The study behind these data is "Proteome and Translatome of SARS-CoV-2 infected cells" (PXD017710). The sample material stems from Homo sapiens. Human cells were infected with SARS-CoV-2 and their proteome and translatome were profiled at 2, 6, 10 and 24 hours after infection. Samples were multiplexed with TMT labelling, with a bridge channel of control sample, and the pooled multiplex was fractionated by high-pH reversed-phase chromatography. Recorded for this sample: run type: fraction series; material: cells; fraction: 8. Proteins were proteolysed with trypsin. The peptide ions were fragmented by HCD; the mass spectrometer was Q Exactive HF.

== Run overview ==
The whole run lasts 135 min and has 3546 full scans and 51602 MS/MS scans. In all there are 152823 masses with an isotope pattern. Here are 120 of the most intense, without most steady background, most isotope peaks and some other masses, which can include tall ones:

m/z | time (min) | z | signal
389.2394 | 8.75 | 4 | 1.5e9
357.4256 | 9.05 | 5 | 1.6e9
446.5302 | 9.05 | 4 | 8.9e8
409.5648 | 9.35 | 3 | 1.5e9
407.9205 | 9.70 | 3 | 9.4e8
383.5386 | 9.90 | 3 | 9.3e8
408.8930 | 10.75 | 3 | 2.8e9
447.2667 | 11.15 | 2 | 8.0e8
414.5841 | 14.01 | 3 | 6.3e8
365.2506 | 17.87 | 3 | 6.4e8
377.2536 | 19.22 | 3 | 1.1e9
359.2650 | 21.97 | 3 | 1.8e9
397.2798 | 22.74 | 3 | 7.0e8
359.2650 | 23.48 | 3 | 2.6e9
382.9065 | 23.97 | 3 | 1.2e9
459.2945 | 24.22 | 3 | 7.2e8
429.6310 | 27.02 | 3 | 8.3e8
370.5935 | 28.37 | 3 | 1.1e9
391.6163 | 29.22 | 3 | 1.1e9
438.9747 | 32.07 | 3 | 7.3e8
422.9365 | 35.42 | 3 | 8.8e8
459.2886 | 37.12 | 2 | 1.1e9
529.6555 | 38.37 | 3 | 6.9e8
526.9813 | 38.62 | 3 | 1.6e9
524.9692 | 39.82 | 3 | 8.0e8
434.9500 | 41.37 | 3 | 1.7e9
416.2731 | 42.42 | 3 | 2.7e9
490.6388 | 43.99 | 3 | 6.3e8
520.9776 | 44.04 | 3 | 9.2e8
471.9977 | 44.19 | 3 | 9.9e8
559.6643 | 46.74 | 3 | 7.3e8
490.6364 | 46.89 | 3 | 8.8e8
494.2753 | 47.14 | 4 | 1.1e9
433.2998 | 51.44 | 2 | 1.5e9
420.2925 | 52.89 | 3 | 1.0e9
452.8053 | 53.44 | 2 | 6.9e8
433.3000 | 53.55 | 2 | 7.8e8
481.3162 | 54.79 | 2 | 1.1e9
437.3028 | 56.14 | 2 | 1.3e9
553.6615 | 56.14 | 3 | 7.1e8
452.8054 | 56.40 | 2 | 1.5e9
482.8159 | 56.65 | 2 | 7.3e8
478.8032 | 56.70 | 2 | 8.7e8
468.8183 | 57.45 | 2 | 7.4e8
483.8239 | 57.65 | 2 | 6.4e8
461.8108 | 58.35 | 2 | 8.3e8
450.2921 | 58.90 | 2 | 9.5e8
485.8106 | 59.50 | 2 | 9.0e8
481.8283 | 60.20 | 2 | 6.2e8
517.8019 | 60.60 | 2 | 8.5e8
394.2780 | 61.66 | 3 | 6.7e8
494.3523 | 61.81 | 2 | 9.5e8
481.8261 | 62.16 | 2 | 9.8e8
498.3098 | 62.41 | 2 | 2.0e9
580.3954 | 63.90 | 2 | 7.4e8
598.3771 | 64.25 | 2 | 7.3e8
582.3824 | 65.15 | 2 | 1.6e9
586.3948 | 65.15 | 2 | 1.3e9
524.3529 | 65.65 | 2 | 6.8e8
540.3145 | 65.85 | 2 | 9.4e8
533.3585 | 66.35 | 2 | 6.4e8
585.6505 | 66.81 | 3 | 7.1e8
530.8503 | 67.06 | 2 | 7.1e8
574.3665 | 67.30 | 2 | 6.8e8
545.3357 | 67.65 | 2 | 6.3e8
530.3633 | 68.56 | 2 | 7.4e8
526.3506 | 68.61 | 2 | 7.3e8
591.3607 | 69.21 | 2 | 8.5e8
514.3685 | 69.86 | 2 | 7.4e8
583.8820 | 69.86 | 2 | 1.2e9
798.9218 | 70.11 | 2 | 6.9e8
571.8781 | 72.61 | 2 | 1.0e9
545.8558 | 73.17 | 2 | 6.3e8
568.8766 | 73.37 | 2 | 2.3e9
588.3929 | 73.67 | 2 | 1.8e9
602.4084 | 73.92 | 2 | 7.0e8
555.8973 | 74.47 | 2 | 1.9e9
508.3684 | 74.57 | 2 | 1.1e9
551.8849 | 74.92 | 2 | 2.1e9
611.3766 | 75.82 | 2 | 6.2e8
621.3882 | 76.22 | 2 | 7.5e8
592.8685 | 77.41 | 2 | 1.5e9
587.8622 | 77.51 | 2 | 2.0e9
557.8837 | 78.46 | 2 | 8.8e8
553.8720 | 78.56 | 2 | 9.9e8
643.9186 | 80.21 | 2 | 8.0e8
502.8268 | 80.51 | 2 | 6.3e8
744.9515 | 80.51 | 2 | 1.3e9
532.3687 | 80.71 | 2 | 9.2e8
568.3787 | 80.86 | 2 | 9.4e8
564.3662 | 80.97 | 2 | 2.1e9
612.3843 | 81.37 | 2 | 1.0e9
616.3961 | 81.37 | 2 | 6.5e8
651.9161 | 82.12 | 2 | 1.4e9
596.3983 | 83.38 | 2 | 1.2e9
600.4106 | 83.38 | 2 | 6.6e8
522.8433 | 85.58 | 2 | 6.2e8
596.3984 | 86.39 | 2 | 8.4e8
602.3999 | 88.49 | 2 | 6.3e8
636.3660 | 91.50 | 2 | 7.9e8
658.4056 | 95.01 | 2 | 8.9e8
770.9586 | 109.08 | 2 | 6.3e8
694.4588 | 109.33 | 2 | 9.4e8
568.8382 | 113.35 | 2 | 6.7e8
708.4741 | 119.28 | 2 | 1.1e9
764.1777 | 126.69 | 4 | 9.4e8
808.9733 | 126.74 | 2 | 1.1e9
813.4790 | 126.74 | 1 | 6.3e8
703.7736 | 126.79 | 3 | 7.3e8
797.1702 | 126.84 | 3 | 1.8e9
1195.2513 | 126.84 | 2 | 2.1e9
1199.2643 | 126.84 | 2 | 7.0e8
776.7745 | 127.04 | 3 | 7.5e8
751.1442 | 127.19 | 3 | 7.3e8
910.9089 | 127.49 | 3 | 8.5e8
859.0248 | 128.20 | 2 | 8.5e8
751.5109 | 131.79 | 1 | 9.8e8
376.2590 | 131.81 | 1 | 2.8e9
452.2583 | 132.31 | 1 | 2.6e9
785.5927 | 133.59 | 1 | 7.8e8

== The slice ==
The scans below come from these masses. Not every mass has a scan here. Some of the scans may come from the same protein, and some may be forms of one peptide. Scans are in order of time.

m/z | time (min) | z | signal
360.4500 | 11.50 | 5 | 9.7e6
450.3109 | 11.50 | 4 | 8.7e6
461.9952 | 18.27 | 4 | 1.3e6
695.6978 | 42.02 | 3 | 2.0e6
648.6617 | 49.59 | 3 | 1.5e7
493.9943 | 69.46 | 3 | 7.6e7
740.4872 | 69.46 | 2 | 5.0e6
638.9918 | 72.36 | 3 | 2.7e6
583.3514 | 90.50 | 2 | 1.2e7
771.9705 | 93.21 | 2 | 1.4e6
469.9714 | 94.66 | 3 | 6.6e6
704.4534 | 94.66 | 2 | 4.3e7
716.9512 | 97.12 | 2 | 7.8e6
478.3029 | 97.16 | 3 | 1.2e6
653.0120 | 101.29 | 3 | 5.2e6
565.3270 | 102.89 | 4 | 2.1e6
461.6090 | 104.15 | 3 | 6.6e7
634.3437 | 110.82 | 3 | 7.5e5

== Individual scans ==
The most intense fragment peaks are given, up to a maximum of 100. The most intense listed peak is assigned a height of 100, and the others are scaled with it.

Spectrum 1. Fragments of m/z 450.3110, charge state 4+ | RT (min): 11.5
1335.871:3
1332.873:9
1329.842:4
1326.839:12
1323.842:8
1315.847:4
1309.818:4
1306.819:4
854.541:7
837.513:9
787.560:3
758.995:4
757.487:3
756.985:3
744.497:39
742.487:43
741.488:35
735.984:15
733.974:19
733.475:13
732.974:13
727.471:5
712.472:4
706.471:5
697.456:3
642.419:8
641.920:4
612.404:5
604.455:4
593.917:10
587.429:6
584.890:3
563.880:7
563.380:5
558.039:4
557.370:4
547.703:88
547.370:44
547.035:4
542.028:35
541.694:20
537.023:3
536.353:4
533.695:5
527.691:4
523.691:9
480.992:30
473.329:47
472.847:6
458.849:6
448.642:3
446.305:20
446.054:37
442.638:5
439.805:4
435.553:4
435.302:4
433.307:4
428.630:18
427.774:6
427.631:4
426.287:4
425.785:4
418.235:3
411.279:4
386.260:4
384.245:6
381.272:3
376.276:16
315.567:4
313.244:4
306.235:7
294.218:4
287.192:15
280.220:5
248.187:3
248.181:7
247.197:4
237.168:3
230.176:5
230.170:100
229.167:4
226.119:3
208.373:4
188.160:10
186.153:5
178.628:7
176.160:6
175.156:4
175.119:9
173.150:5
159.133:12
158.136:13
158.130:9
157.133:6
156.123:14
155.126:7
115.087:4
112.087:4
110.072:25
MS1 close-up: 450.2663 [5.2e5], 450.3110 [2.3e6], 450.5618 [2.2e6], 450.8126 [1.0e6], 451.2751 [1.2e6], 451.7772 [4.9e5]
Shortlist:
- (+229.16)-K(+229.16)K(+229.16)PQRPK(+229.16) | 0.90
Fragment assignments: 230.17: whole tag, 473.33: y2, 446.05: p-NH3⁴⁺, 446.31: p-NH3⁴⁺+i, 376.28: y1, 837.51: y5-NH3, 854.54: y5, 587.43: b1, 427.77: y5²⁺, 472.85: b2²⁺, 442.64: b5³⁺, 612.40: y3-NH3, 294.22: b1²⁺, 112.09: imm. R-NH3, 315.57: b2³⁺, 757.49: y4, 237.17: y2²⁺

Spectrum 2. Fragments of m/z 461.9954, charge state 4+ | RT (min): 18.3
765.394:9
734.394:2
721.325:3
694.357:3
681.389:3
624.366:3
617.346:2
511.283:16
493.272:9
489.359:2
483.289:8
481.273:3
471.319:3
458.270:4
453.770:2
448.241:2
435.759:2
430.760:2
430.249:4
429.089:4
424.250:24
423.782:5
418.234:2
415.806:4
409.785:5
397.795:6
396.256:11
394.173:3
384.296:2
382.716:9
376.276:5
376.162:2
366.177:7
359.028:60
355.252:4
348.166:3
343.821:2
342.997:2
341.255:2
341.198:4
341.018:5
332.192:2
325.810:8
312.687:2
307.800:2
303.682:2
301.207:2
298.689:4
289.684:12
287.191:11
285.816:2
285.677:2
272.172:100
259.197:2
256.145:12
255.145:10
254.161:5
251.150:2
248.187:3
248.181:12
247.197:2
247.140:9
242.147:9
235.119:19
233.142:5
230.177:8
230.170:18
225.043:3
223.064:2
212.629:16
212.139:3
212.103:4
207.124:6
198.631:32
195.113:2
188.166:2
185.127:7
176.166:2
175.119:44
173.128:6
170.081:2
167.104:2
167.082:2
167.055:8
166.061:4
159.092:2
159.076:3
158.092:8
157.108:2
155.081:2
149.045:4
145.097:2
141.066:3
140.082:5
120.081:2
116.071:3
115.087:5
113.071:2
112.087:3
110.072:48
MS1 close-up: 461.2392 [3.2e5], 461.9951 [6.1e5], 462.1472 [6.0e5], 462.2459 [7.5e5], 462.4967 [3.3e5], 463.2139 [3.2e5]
Shortlist:
- (+229.16)-GHSLGTASGNPHLDPR | 0.99
Fragment assignments: 272.17: y2, 110.07: imm. H, 175.12: y1, 424.25: b2, 235.12: PH internal, 230.17: whole tag, 212.63: b2²⁺, 511.28: b3, 256.15: b3²⁺, 287.19: b1, 396.26: a2, 255.15: y2-NH3, 493.27: b3-H2O, 247.14: b3-H2O²⁺, 382.72: b6-H2O²⁺, 158.09: y1-NH3, 483.29: a3, 366.18: HLD internal, 207.12: PH-CO internal, 254.16: y2-H2O, 341.20: b5²⁺, 212.10: NP internal, 112.09: imm. R-NH3, 159.08: GT internal, 681.39: b5, 624.37: b4, 141.07: GT-H2O internal, 312.69: b4²⁺, 259.20: a1, 734.39: y6, 418.23: b7-H2O²⁺, 157.11: y1-H2O, 251.15: HL internal, 303.68: b4-H2O²⁺, 332.19: b5-H2O²⁺

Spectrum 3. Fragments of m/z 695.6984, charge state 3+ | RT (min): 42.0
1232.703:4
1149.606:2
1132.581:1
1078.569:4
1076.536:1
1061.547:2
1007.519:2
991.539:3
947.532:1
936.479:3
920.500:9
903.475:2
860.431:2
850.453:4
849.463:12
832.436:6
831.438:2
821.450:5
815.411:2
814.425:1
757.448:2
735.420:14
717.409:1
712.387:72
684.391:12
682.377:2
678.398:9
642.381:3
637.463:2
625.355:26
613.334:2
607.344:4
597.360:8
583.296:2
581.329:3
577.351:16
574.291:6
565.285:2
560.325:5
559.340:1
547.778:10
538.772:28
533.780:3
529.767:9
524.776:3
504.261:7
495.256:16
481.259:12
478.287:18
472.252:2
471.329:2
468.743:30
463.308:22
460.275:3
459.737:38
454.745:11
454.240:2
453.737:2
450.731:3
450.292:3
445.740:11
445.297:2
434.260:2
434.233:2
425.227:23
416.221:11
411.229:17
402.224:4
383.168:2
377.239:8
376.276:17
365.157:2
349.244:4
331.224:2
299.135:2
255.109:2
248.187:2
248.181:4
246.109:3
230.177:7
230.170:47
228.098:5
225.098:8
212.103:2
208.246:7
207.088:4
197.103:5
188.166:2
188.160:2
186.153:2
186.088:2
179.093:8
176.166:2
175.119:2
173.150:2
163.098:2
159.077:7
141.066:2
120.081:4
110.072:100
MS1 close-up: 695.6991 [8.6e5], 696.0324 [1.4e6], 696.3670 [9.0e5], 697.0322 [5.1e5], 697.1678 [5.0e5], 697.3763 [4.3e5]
Shortlist:
- (+229.16)-FTFSHSASAANGTNSK(+229.16) | 0.99
Fragment assignments: 110.07: imm. H, 712.39: b4, 230.17: whole tag, 459.74: b6-H2O²⁺, 468.74: b6²⁺, 538.77: b8-H2O²⁺, 625.36: b3, 425.23: b5²⁺, 463.31: y2, 478.29: b2, 376.28: y1, 577.35: y3, 495.26: b7-H2O²⁺, 735.42: y5, 684.39: a4, 849.46: y6, 416.22: b5-H2O²⁺, 547.78: b8²⁺, 678.40: y4, 920.50: y7, 377.24: b1, 225.10: SH internal, 597.36: a3, 504.26: b7²⁺, 159.08: SA internal, 832.44: y6-NH3, 574.29: b9-H2O²⁺, 228.10: SAS-H2O internal, 560.33: y3-NH3, 197.10: SH-CO internal, 207.09: SH-H2O internal, 120.08: imm. F, 349.24: a1, 1078.57: y9, 607.34: b3-H2O, 460.28: b2-H2O, 450.29: a2, 246.11: SAS internal, 991.54: y8, 936.48: b6, 831.44: b5-H2O, 903.48: y7-NH3, 583.30: b9²⁺, 1061.55: y9-NH3, 1007.52: b7, 141.07: SA-H2O internal, 445.30: y2-H2O, 1149.61: y10, 383.17: SHSA internal, 186.09: AN internal, 559.34: y3-H2O, 717.41: y5-H2O, 1076.54: b8-H2O, 1132.58: y10-NH3

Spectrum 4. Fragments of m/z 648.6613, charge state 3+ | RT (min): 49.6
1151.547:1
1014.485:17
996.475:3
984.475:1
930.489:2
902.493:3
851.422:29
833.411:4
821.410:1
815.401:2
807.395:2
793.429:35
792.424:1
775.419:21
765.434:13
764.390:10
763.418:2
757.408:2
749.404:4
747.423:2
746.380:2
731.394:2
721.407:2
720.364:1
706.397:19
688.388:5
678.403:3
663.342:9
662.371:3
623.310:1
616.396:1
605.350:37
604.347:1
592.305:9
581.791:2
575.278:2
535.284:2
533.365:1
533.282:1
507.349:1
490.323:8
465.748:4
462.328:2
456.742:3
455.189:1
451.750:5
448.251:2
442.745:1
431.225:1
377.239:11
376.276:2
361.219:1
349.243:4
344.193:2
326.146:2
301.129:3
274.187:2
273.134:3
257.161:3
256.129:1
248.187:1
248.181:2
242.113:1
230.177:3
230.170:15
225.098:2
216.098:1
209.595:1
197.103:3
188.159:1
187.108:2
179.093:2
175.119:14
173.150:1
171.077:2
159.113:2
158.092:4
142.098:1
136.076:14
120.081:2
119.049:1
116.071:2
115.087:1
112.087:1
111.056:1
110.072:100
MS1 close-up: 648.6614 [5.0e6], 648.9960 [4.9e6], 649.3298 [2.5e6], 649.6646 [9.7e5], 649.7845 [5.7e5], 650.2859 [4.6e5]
Shortlist:
- (+229.16)-FLDTSHYSTAGSSSVR | 0.99
Fragment assignments: 110.07: imm. H, 605.35: b3, 793.43: b5, 851.42: y9, 775.42: b5-H2O, 706.40: b4, 1014.49: y10, 230.17: whole tag, 175.12: y1, 136.08: imm. Y, 765.43: a5, 377.24: b1, 764.39: y8, 663.34: y7, 592.31: y6, 490.32: b2, 688.39: b4-H2O, 833.41: y9-H2O, 465.75: b6²⁺, 349.24: a1, 158.09: y1-NH3, 273.13: HY-CO internal, 456.74: b6-H2O²⁺, 301.13: HY internal, 197.10: SH-CO internal, 996.48: y10-H2O, 678.40: a4, 902.49: a6, 257.16: y2-NH3, 930.49: b6, 344.19: y3-NH3, 274.19: y2, 225.10: SH internal, 159.11: SV-CO internal, 746.38: y8-H2O, 187.11: SV internal, 448.25: y4, 535.28: y5, 581.79: b8-H2O²⁺, 575.28: y6-NH3, 326.15: TSH internal, 462.33: a2, 120.08: imm. F, 431.23: y4-NH3, 361.22: y3, 112.09: imm. R-NH3, 216.10: AGS internal, 1151.55: y11

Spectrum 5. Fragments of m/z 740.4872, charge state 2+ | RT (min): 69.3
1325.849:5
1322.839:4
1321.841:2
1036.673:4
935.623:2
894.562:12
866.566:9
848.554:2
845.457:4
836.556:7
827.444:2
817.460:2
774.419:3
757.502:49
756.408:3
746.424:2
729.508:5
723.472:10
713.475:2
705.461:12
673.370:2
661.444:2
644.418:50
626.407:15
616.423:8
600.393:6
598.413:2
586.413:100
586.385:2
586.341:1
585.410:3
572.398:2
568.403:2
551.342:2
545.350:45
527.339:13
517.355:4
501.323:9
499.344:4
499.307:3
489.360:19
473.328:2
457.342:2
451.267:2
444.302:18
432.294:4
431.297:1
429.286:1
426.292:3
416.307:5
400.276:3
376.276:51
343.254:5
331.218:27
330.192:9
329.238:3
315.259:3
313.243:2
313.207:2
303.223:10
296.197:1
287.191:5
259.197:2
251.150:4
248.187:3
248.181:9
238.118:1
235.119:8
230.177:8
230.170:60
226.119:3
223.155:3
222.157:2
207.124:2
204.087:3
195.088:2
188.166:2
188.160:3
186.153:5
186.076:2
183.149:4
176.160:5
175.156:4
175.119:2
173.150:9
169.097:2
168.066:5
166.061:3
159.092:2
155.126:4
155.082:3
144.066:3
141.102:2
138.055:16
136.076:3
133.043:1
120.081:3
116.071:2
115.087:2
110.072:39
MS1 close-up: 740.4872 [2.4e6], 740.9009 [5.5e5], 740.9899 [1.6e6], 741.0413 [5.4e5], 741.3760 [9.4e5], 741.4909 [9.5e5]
Shortlist:
- (+229.16)-TLTVLHPLK(+229.16) | 0.99
Fragment assignments: 586.41: y3, 230.17: whole tag, 376.28: y1, 644.42: b4, 757.50: b5, 545.35: b3, 110.07: imm. H, 331.22: b1, 489.36: y2, 444.30: b2, 626.41: b4-H2O, 527.34: b3-H2O, 705.46: y4-H2O, 894.56: b6, 303.22: a1, 723.47: y4, 866.57: a6, 235.12: HP internal, 616.42: a4, 836.56: y5, 729.51: a5, 416.31: a2, 517.36: a3, 251.15: LH internal, 1036.67: y7, 426.29: b2-H2O, 223.16: LH-CO internal, 568.40: y3-H2O, 935.62: y6, 451.27: TVLH internal, 207.12: HP-CO internal

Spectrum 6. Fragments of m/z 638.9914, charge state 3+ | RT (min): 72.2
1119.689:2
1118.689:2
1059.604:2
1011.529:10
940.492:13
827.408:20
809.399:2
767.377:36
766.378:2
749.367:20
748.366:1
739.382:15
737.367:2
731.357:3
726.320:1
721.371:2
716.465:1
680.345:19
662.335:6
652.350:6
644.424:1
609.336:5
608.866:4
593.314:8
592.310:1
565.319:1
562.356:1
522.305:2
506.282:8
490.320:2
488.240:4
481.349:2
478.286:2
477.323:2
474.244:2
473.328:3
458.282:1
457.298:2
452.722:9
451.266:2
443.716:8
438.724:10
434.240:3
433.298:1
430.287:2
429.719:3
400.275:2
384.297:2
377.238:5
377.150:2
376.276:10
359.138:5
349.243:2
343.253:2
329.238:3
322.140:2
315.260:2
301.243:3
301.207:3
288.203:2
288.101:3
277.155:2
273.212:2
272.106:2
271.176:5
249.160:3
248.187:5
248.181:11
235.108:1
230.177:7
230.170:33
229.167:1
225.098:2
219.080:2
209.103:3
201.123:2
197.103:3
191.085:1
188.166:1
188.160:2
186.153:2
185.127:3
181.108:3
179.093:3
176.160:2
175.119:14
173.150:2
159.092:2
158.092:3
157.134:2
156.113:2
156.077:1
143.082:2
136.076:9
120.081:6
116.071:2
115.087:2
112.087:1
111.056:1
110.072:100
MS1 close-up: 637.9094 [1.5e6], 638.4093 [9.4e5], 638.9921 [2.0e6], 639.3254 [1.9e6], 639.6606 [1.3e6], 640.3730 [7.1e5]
Shortlist:
- (+229.16)-FESSSHAISMSAYLR | 0.99
Fragment assignments: 110.07: imm. H, 767.38: b5, 230.17: whole tag, 827.41: y7, 749.37: b5-H2O, 680.35: b4, 739.38: a5, 175.12: y1, 940.49: y8, 1011.53: y9, 452.72: b6²⁺, 136.08: imm. Y, 506.28: b2, 443.72: b6-H2O²⁺, 593.31: b3, 662.34: b4-H2O, 652.35: a4, 120.08: imm. F, 271.18: y2-NH3, 609.34: y5, 377.24: b1, 488.24: b7²⁺, 158.09: y1-NH3, 185.13: AI internal, 434.24: y3-NH3, 249.16: YL-CO internal, 209.10: HA internal, 197.10: SH-CO internal, 181.11: HA-CO internal, 225.10: SH internal, 322.14: SAY internal, 349.24: a1, 219.08: SM internal, 157.13: AI-CO internal, 451.27: y3, 277.16: YL internal, 377.15: SMSA internal, 288.20: y2, 522.31: y4, 809.40: y7-H2O, 201.12: IS internal, 478.29: a2, 191.09: SM-CO internal, 565.32: a3, 112.09: imm. R-NH3, 235.11: AY internal, 592.31: y5-NH3

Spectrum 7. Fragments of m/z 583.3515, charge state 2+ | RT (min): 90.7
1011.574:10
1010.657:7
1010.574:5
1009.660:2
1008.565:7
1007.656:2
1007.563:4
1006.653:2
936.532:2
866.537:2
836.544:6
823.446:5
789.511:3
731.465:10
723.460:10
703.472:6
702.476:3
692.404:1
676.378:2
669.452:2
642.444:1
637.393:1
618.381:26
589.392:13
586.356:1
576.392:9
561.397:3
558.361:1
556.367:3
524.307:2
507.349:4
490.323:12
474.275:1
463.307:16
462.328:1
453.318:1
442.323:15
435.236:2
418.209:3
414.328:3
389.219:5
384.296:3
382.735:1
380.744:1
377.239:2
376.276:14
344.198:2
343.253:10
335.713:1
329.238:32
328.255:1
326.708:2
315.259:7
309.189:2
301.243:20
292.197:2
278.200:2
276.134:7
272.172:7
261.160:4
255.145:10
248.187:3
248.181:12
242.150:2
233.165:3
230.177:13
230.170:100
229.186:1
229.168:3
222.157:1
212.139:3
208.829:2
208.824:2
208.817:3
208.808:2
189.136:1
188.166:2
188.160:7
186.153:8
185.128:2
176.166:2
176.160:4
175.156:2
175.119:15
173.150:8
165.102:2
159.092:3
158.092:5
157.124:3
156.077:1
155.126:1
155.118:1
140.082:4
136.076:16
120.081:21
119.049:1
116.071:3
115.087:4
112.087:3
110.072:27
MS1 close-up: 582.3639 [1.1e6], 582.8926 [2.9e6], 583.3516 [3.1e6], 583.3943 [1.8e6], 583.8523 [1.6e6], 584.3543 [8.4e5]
Shortlist:
- (+229.16)-LFQLYPR | 0.98
Fragment assignments: 230.17: whole tag, 618.38: b3, 120.08: imm. F, 136.08: imm. Y, 175.12: y1, 490.32: b2, 731.47: b4, 255.15: y2-NH3, 343.25: b1, 272.17: y2, 315.26: a1, 703.47: a4, 823.45: y6, 158.09: y1-NH3, 389.22: FQL internal, 112.09: imm. R-NH3, 418.21: y3-NH3, 435.24: y3, 676.38: y5, 462.33: a2

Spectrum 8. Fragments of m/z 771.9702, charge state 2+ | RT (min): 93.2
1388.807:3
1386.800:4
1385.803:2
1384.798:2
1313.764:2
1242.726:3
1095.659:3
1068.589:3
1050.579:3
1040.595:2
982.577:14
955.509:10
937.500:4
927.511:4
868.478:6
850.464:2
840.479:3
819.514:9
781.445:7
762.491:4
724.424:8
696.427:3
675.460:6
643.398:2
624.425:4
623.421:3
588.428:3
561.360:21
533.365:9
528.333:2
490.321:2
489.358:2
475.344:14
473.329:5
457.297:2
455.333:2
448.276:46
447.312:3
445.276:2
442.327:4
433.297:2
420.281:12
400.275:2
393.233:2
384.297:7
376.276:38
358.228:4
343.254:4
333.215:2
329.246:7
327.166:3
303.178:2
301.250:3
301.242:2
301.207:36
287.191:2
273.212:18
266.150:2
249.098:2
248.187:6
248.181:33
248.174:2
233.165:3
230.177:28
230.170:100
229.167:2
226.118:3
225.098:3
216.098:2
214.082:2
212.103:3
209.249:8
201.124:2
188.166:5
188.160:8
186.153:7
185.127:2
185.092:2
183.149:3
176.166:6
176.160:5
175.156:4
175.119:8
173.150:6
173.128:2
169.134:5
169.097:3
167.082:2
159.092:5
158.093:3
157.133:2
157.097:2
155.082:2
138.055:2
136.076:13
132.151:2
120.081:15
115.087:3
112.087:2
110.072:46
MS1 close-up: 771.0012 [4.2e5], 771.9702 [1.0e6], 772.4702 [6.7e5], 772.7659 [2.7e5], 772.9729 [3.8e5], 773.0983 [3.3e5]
Shortlist:
- (+229.16)-AFIYGSSLVK(+229.16) | 0.99
Fragment assignments: 230.17: whole tag, 448.28: b2, 376.28: y1, 301.21: b1, 561.36: b3, 273.21: a1, 120.08: imm. F, 475.34: y2, 982.58: y7, 136.08: imm. Y, 420.28: a2, 955.51: b7, 819.51: y6, 533.37: a3, 724.42: b4, 781.45: b5, 868.48: b6, 675.46: y4, 937.50: b7-H2O, 927.51: a7, 762.49: y5, 1068.59: b8, 588.43: y3, 696.43: a4, 1050.58: b8-H2O, 1095.66: y8, 840.48: a6, 1242.73: y9, 173.13: SL-CO internal, 850.46: b6-H2O, 1040.60: a8, 201.12: SL internal

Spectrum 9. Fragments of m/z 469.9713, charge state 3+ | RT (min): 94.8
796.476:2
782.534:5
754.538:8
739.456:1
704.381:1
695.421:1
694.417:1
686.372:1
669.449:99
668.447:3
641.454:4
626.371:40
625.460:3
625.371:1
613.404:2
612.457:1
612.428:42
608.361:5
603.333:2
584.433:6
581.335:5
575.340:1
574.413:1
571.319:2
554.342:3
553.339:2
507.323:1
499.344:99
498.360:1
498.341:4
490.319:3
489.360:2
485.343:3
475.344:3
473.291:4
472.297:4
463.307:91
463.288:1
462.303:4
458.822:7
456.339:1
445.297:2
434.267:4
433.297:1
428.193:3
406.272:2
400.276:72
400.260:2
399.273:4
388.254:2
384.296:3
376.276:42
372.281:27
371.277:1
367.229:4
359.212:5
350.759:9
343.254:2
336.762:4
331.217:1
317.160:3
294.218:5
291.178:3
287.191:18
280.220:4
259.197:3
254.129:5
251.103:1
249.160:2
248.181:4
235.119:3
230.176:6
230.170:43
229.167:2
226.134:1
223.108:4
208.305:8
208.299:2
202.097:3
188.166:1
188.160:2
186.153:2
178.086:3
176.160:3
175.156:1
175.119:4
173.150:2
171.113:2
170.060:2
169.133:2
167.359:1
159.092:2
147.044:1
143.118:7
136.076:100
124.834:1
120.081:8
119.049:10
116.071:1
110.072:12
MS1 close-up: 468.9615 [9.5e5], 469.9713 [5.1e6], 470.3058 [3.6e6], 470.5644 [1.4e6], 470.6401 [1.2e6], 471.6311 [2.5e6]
Shortlist:
- (+229.16)-GLVLGIYSK(+229.16) | 0.99
Fragment assignments: 136.08: imm. Y, 499.34: b3, 669.45: b5, 463.31: y2, 400.28: b2, 230.17: whole tag, 376.28: y1, 612.43: b4, 626.37: y3, 372.28: a2, 287.19: b1, 754.54: a6, 143.12: LG-CO internal, 584.43: a4, 608.36: y3-H2O, 782.53: b6, 223.11: YS-CO internal, 641.45: a5, 259.20: a1, 796.48: y5, 445.30: y2-H2O, 171.11: LG internal, 251.10: YS internal, 739.46: y4

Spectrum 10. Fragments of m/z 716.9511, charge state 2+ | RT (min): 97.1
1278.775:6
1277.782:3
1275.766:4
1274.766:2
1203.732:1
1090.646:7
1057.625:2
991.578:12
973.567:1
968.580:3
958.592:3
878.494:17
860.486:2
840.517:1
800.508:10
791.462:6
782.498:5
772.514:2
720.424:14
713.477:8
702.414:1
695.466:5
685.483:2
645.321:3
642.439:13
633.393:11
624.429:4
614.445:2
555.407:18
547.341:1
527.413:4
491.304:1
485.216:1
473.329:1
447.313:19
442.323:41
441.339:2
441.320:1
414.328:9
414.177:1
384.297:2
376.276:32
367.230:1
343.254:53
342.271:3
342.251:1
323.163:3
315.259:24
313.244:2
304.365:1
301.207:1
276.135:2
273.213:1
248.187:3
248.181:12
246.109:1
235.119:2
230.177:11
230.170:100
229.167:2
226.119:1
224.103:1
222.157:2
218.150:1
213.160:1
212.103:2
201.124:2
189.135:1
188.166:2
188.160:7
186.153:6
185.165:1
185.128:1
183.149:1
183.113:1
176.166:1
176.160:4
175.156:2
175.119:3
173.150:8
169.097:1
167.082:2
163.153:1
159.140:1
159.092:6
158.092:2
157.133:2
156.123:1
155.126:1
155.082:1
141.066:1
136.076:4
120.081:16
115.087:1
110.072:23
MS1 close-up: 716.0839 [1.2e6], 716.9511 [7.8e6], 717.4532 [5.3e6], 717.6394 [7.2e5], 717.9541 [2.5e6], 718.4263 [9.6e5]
Shortlist:
- (+229.16)-LVISASWAK(+229.16) | 0.99
Fragment assignments: 230.17: whole tag, 343.25: b1, 442.32: b2, 376.28: y1, 315.26: a1, 447.31: y2, 555.41: b3, 878.49: y6, 720.42: y4, 642.44: b4, 991.58: y7, 633.39: y3, 800.51: b6, 414.33: a2, 713.48: b5, 1090.65: y8, 159.09: imm. W, 791.46: y5, 695.47: b5-H2O, 782.50: b6-H2O, 624.43: b4-H2O, 527.41: a3, 968.58: b7-H2O, 685.48: a5, 860.49: y6-H2O, 1057.63: b8, 201.12: IS internal, 772.51: a6, 614.45: a4, 185.17: VI-CO internal, 973.57: y7-H2O, 702.41: y4-H2O, 246.11: SAS internal, 213.16: VI internal, 183.11: IS-H2O internal

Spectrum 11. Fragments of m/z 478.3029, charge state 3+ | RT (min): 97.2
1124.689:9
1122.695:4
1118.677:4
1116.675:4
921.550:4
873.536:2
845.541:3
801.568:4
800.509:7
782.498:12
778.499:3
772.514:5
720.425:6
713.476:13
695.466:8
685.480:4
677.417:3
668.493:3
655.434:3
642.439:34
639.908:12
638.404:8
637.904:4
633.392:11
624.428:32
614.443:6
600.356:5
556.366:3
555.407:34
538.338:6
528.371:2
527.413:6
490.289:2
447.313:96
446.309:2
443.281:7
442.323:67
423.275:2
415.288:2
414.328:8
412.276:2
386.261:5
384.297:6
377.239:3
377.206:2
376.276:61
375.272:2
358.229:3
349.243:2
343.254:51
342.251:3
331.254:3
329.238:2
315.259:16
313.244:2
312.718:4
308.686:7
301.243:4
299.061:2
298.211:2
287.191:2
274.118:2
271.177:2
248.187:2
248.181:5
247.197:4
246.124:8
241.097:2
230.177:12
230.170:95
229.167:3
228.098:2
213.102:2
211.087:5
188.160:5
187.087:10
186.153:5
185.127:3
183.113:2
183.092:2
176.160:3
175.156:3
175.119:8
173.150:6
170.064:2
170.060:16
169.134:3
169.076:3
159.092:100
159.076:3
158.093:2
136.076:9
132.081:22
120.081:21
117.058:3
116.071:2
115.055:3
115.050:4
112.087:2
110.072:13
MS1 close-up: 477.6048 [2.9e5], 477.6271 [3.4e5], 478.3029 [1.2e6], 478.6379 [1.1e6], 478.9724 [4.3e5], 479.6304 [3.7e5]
Same neutral mass as scan 10, in a different charge state and at about the same time. Recurring here: that scan's b3, b4, b5, b6, y1, y2, y3 and y4.
Shortlist:
- (+229.16)-LVISASWAK(+229.16) | 0.99
Fragment assignments: 159.09: imm. W, 447.31: y2, 230.17: whole tag, 442.32: b2, 376.28: y1, 343.25: b1, 555.41: b3, 642.44: b4, 624.43: b4-H2O, 315.26: a1, 713.48: b5, 782.50: b6-H2O, 633.39: y3, 695.47: b5-H2O, 414.33: a2, 246.12: SW-CO internal, 800.51: b6, 308.69: y3-NH3²⁺, 720.43: y4, 614.44: a4, 527.41: a3, 772.51: a6, 685.48: a5, 159.08: SA internal, 274.12: SW internal

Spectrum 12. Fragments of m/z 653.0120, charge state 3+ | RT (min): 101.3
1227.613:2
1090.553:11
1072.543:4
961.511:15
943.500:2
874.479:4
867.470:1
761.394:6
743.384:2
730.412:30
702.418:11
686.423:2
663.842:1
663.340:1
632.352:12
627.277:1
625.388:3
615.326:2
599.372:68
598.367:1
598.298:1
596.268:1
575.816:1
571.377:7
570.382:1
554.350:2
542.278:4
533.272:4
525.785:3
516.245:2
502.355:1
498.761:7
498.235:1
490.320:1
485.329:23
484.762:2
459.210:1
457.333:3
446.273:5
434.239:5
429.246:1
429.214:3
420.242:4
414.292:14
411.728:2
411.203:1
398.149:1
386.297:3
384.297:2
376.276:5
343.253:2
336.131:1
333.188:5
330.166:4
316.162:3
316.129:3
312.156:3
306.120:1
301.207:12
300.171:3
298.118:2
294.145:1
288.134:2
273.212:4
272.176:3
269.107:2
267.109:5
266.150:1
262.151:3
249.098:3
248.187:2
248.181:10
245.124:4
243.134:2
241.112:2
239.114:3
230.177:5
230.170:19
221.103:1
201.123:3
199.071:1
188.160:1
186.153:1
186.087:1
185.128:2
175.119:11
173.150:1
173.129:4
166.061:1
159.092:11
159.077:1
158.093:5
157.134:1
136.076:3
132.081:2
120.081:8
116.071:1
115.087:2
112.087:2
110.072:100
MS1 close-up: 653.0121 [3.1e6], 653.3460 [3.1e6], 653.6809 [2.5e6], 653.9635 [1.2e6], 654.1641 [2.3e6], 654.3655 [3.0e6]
Shortlist:
- (+229.16)-ALANMHESLEWLASR | 0.99
Fragment assignments: 110.07: imm. H, 599.37: b4, 730.41: b5, 485.33: b3, 230.17: whole tag, 961.51: y8, 414.29: b2, 632.35: y5, 301.21: b1, 159.09: imm. W, 702.42: a5, 175.12: y1, 1090.55: y9, 571.38: a4, 498.76: b7²⁺, 761.39: y6, 158.09: y1-NH3, 446.27: y4, 434.24: b6²⁺, 267.11: HE internal, 333.19: y3, 533.27: b8-H2O²⁺, 874.48: y7, 1072.54: y9-H2O, 330.17: ESL internal, 245.12: y2-NH3, 273.21: a1, 542.28: b8²⁺, 173.13: SL-CO internal, 316.16: y3-NH3, 312.16: ESL-H2O internal, 239.11: HE-CO internal, 262.15: y2, 249.10: HE-H2O internal, 272.18: WL-CO internal, 316.13: EW internal, 201.12: SL internal, 386.30: a2, 429.21: LEW internal, 457.33: a3, 300.17: WL internal, 1227.61: y10, 112.09: imm. R-NH3, 243.13: LE internal, 185.13: LA internal, 298.12: EW-H2O internal, 743.38: y6-H2O, 269.11: MH internal, 288.13: EW-CO internal, 516.25: SLEW internal, 943.50: y8-H2O, 615.33: y5-NH3, 241.11: MH-CO internal, 429.25: y4-NH3, 411.20: LEW-H2O internal, 663.84: b10²⁺+i, 663.34: b10²⁺, 459.21: ESLE internal, 157.13: LA-CO internal, 159.08: AS internal, 398.15: MHE internal, 186.09: AN internal, 867.47: b6

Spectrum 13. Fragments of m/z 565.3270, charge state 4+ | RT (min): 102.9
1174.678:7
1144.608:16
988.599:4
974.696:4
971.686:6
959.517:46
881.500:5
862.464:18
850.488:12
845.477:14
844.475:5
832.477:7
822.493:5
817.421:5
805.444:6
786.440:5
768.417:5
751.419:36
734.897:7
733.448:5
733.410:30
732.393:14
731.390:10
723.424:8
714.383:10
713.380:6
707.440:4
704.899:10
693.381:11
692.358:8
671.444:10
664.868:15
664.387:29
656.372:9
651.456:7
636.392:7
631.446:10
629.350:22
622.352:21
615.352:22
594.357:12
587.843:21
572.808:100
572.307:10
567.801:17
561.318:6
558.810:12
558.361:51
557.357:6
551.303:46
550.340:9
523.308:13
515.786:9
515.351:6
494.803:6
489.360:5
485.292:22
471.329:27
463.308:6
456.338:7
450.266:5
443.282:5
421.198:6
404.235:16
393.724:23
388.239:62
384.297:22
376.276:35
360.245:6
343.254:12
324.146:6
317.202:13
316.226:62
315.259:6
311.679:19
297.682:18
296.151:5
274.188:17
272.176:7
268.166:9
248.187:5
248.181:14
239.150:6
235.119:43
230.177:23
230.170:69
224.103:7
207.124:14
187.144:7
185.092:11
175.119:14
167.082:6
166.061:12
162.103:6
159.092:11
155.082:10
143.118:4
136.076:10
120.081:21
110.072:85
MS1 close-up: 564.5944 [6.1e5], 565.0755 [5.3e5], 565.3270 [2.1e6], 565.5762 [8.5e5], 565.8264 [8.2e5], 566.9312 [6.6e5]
Shortlist:
- (+229.16)-SSFLSVPHWIEDVRK(+229.16) | 0.90
Fragment assignments: 110.07: imm. H, 230.17: whole tag, 316.23: y3²⁺, 551.30: b3, 751.42: b5, 376.28: y1, 733.41: b5-H2O, 664.39: b4, 587.84: y7²⁺, 120.08: imm. F, 404.24: b2, 523.31: a3, 317.20: b1, 850.49: b6, 159.09: imm. W, 631.45: y3, 704.90: y9²⁺, 656.37: y8²⁺, 723.42: a5, 636.39: a4, 1174.68: y7, 832.48: b6-H2O, 494.80: y6²⁺, 421.20: PHW internal, 515.35: y2-NH3, 822.49: a6, 988.60: y6

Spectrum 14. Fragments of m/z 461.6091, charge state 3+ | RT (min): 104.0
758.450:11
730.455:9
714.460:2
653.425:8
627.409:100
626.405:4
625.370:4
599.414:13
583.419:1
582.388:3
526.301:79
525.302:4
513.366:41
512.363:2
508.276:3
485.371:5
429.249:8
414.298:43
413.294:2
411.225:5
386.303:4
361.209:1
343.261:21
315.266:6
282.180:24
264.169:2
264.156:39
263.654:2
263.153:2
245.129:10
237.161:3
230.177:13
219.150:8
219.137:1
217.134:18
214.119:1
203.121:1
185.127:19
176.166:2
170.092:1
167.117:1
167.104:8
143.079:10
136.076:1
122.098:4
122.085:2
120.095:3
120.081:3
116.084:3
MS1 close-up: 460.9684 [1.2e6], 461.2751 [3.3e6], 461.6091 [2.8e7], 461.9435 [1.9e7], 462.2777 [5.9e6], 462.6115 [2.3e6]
Shortlist: no confident match

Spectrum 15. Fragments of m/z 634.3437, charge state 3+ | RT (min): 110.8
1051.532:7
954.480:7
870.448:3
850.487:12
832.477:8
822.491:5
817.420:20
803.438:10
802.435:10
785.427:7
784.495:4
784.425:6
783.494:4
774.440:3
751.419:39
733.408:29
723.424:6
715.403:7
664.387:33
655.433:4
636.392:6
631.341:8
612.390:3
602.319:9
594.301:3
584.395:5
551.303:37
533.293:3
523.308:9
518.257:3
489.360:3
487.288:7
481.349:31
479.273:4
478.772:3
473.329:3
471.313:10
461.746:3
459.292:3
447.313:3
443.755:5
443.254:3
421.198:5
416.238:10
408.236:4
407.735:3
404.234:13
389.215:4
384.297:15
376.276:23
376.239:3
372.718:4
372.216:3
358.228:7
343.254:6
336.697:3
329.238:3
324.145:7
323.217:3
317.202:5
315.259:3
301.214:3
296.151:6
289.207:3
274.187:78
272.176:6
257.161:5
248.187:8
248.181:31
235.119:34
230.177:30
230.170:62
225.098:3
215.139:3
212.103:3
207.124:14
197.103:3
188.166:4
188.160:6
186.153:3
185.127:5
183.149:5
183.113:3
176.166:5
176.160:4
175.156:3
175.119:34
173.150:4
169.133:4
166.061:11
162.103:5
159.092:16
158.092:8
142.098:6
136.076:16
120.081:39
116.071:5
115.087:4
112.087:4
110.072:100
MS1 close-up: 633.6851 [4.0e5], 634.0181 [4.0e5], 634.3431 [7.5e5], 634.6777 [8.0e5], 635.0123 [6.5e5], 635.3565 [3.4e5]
Compared with scan 13, the neutral mass is about 357.27 Da lighter. The peaks in common include scan 13's b1, b2, b3, b4, b5 and b6. Moved by the same mass: that scan's y6 to 631.34 (y5 here), y7 to 817.42 (y6 here).
Shortlist:
- (+229.16)-SSFLSVPHWIEDVR | 0.99
Fragment assignments: 110.07: imm. H, 274.19: y2, 230.17: whole tag, 751.42: b5, 120.08: imm. F, 551.30: b3, 175.12: y1, 235.12: PH internal, 664.39: b4, 733.41: b5-H2O, 817.42: y6, 159.09: imm. W, 207.12: PH-CO internal, 404.23: b2, 850.49: b6, 523.31: a3, 631.34: y5, 158.09: y1-NH3, 832.48: b6-H2O, 1051.53: y8, 954.48: y7, 324.15: HW internal, 636.39: a4, 296.15: HW-CO internal, 723.42: a5, 317.20: b1, 421.20: PHW internal, 257.16: y2-NH3, 822.49: a6, 389.22: y3, 112.09: imm. R-NH3, 518.26: y4, 533.29: b3-H2O, 376.24: a2, 289.21: a1

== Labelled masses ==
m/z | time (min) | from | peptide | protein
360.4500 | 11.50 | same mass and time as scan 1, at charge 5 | (+229.16)-K(+229.16)K(+229.16)PQRPK(+229.16) | EXOC4
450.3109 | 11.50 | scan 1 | (+229.16)-K(+229.16)K(+229.16)PQRPK(+229.16) | EXOC4
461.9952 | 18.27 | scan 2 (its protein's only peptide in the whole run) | (+229.16)-GHSLGTASGNPHLDPR | VCPIP1 (rests on one peptide)
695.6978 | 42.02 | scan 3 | (+229.16)-FTFSHSASAANGTNSK(+229.16) | PPP4R3B
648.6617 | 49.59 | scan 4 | (+229.16)-FLDTSHYSTAGSSSVR | EXOC4
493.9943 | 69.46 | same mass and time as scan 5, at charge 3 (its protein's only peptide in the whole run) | (+229.16)-TLTVLHPLK(+229.16) | YIPF5 (rests on one peptide)
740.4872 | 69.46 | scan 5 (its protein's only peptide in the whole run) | (+229.16)-TLTVLHPLK(+229.16) | YIPF5 (rests on one peptide)
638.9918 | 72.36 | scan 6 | (+229.16)-FESSSHAISMSAYLR | EXOC4
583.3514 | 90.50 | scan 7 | (+229.16)-LFQLYPR | MRPL41
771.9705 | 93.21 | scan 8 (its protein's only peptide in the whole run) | (+229.16)-AFIYGSSLVK(+229.16) | ZNF331 (rests on one peptide)
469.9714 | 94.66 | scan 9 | (+229.16)-GLVLGIYSK(+229.16) | LAP3
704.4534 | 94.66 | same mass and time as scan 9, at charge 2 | (+229.16)-GLVLGIYSK(+229.16) | LAP3
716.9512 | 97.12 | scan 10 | (+229.16)-LVISASWAK(+229.16) | EXOC4
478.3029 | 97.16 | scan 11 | (+229.16)-LVISASWAK(+229.16) | EXOC4
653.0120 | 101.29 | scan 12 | (+229.16)-ALANMHESLEWLASR | EXOC4
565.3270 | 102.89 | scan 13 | (+229.16)-SSFLSVPHWIEDVRK(+229.16) | RAB43
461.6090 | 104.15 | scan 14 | unassigned | -
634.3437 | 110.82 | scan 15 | (+229.16)-SSFLSVPHWIEDVR | RAB43

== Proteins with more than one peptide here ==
- Scans 1, 4, 6, 10, 11 and 12: 5 peptides of Exocyst complex component 4 (EXOC4, Q96A65). These scans cover residues 241-256, 432-438, 444-458, 633-641 and 709-723 of its 974 residues.
- Scans 13 and 15: 2 peptides of Ras-related protein Rab-43 (RAB43, Q86YS6). These scans cover residues 104-118 of its 212 residues.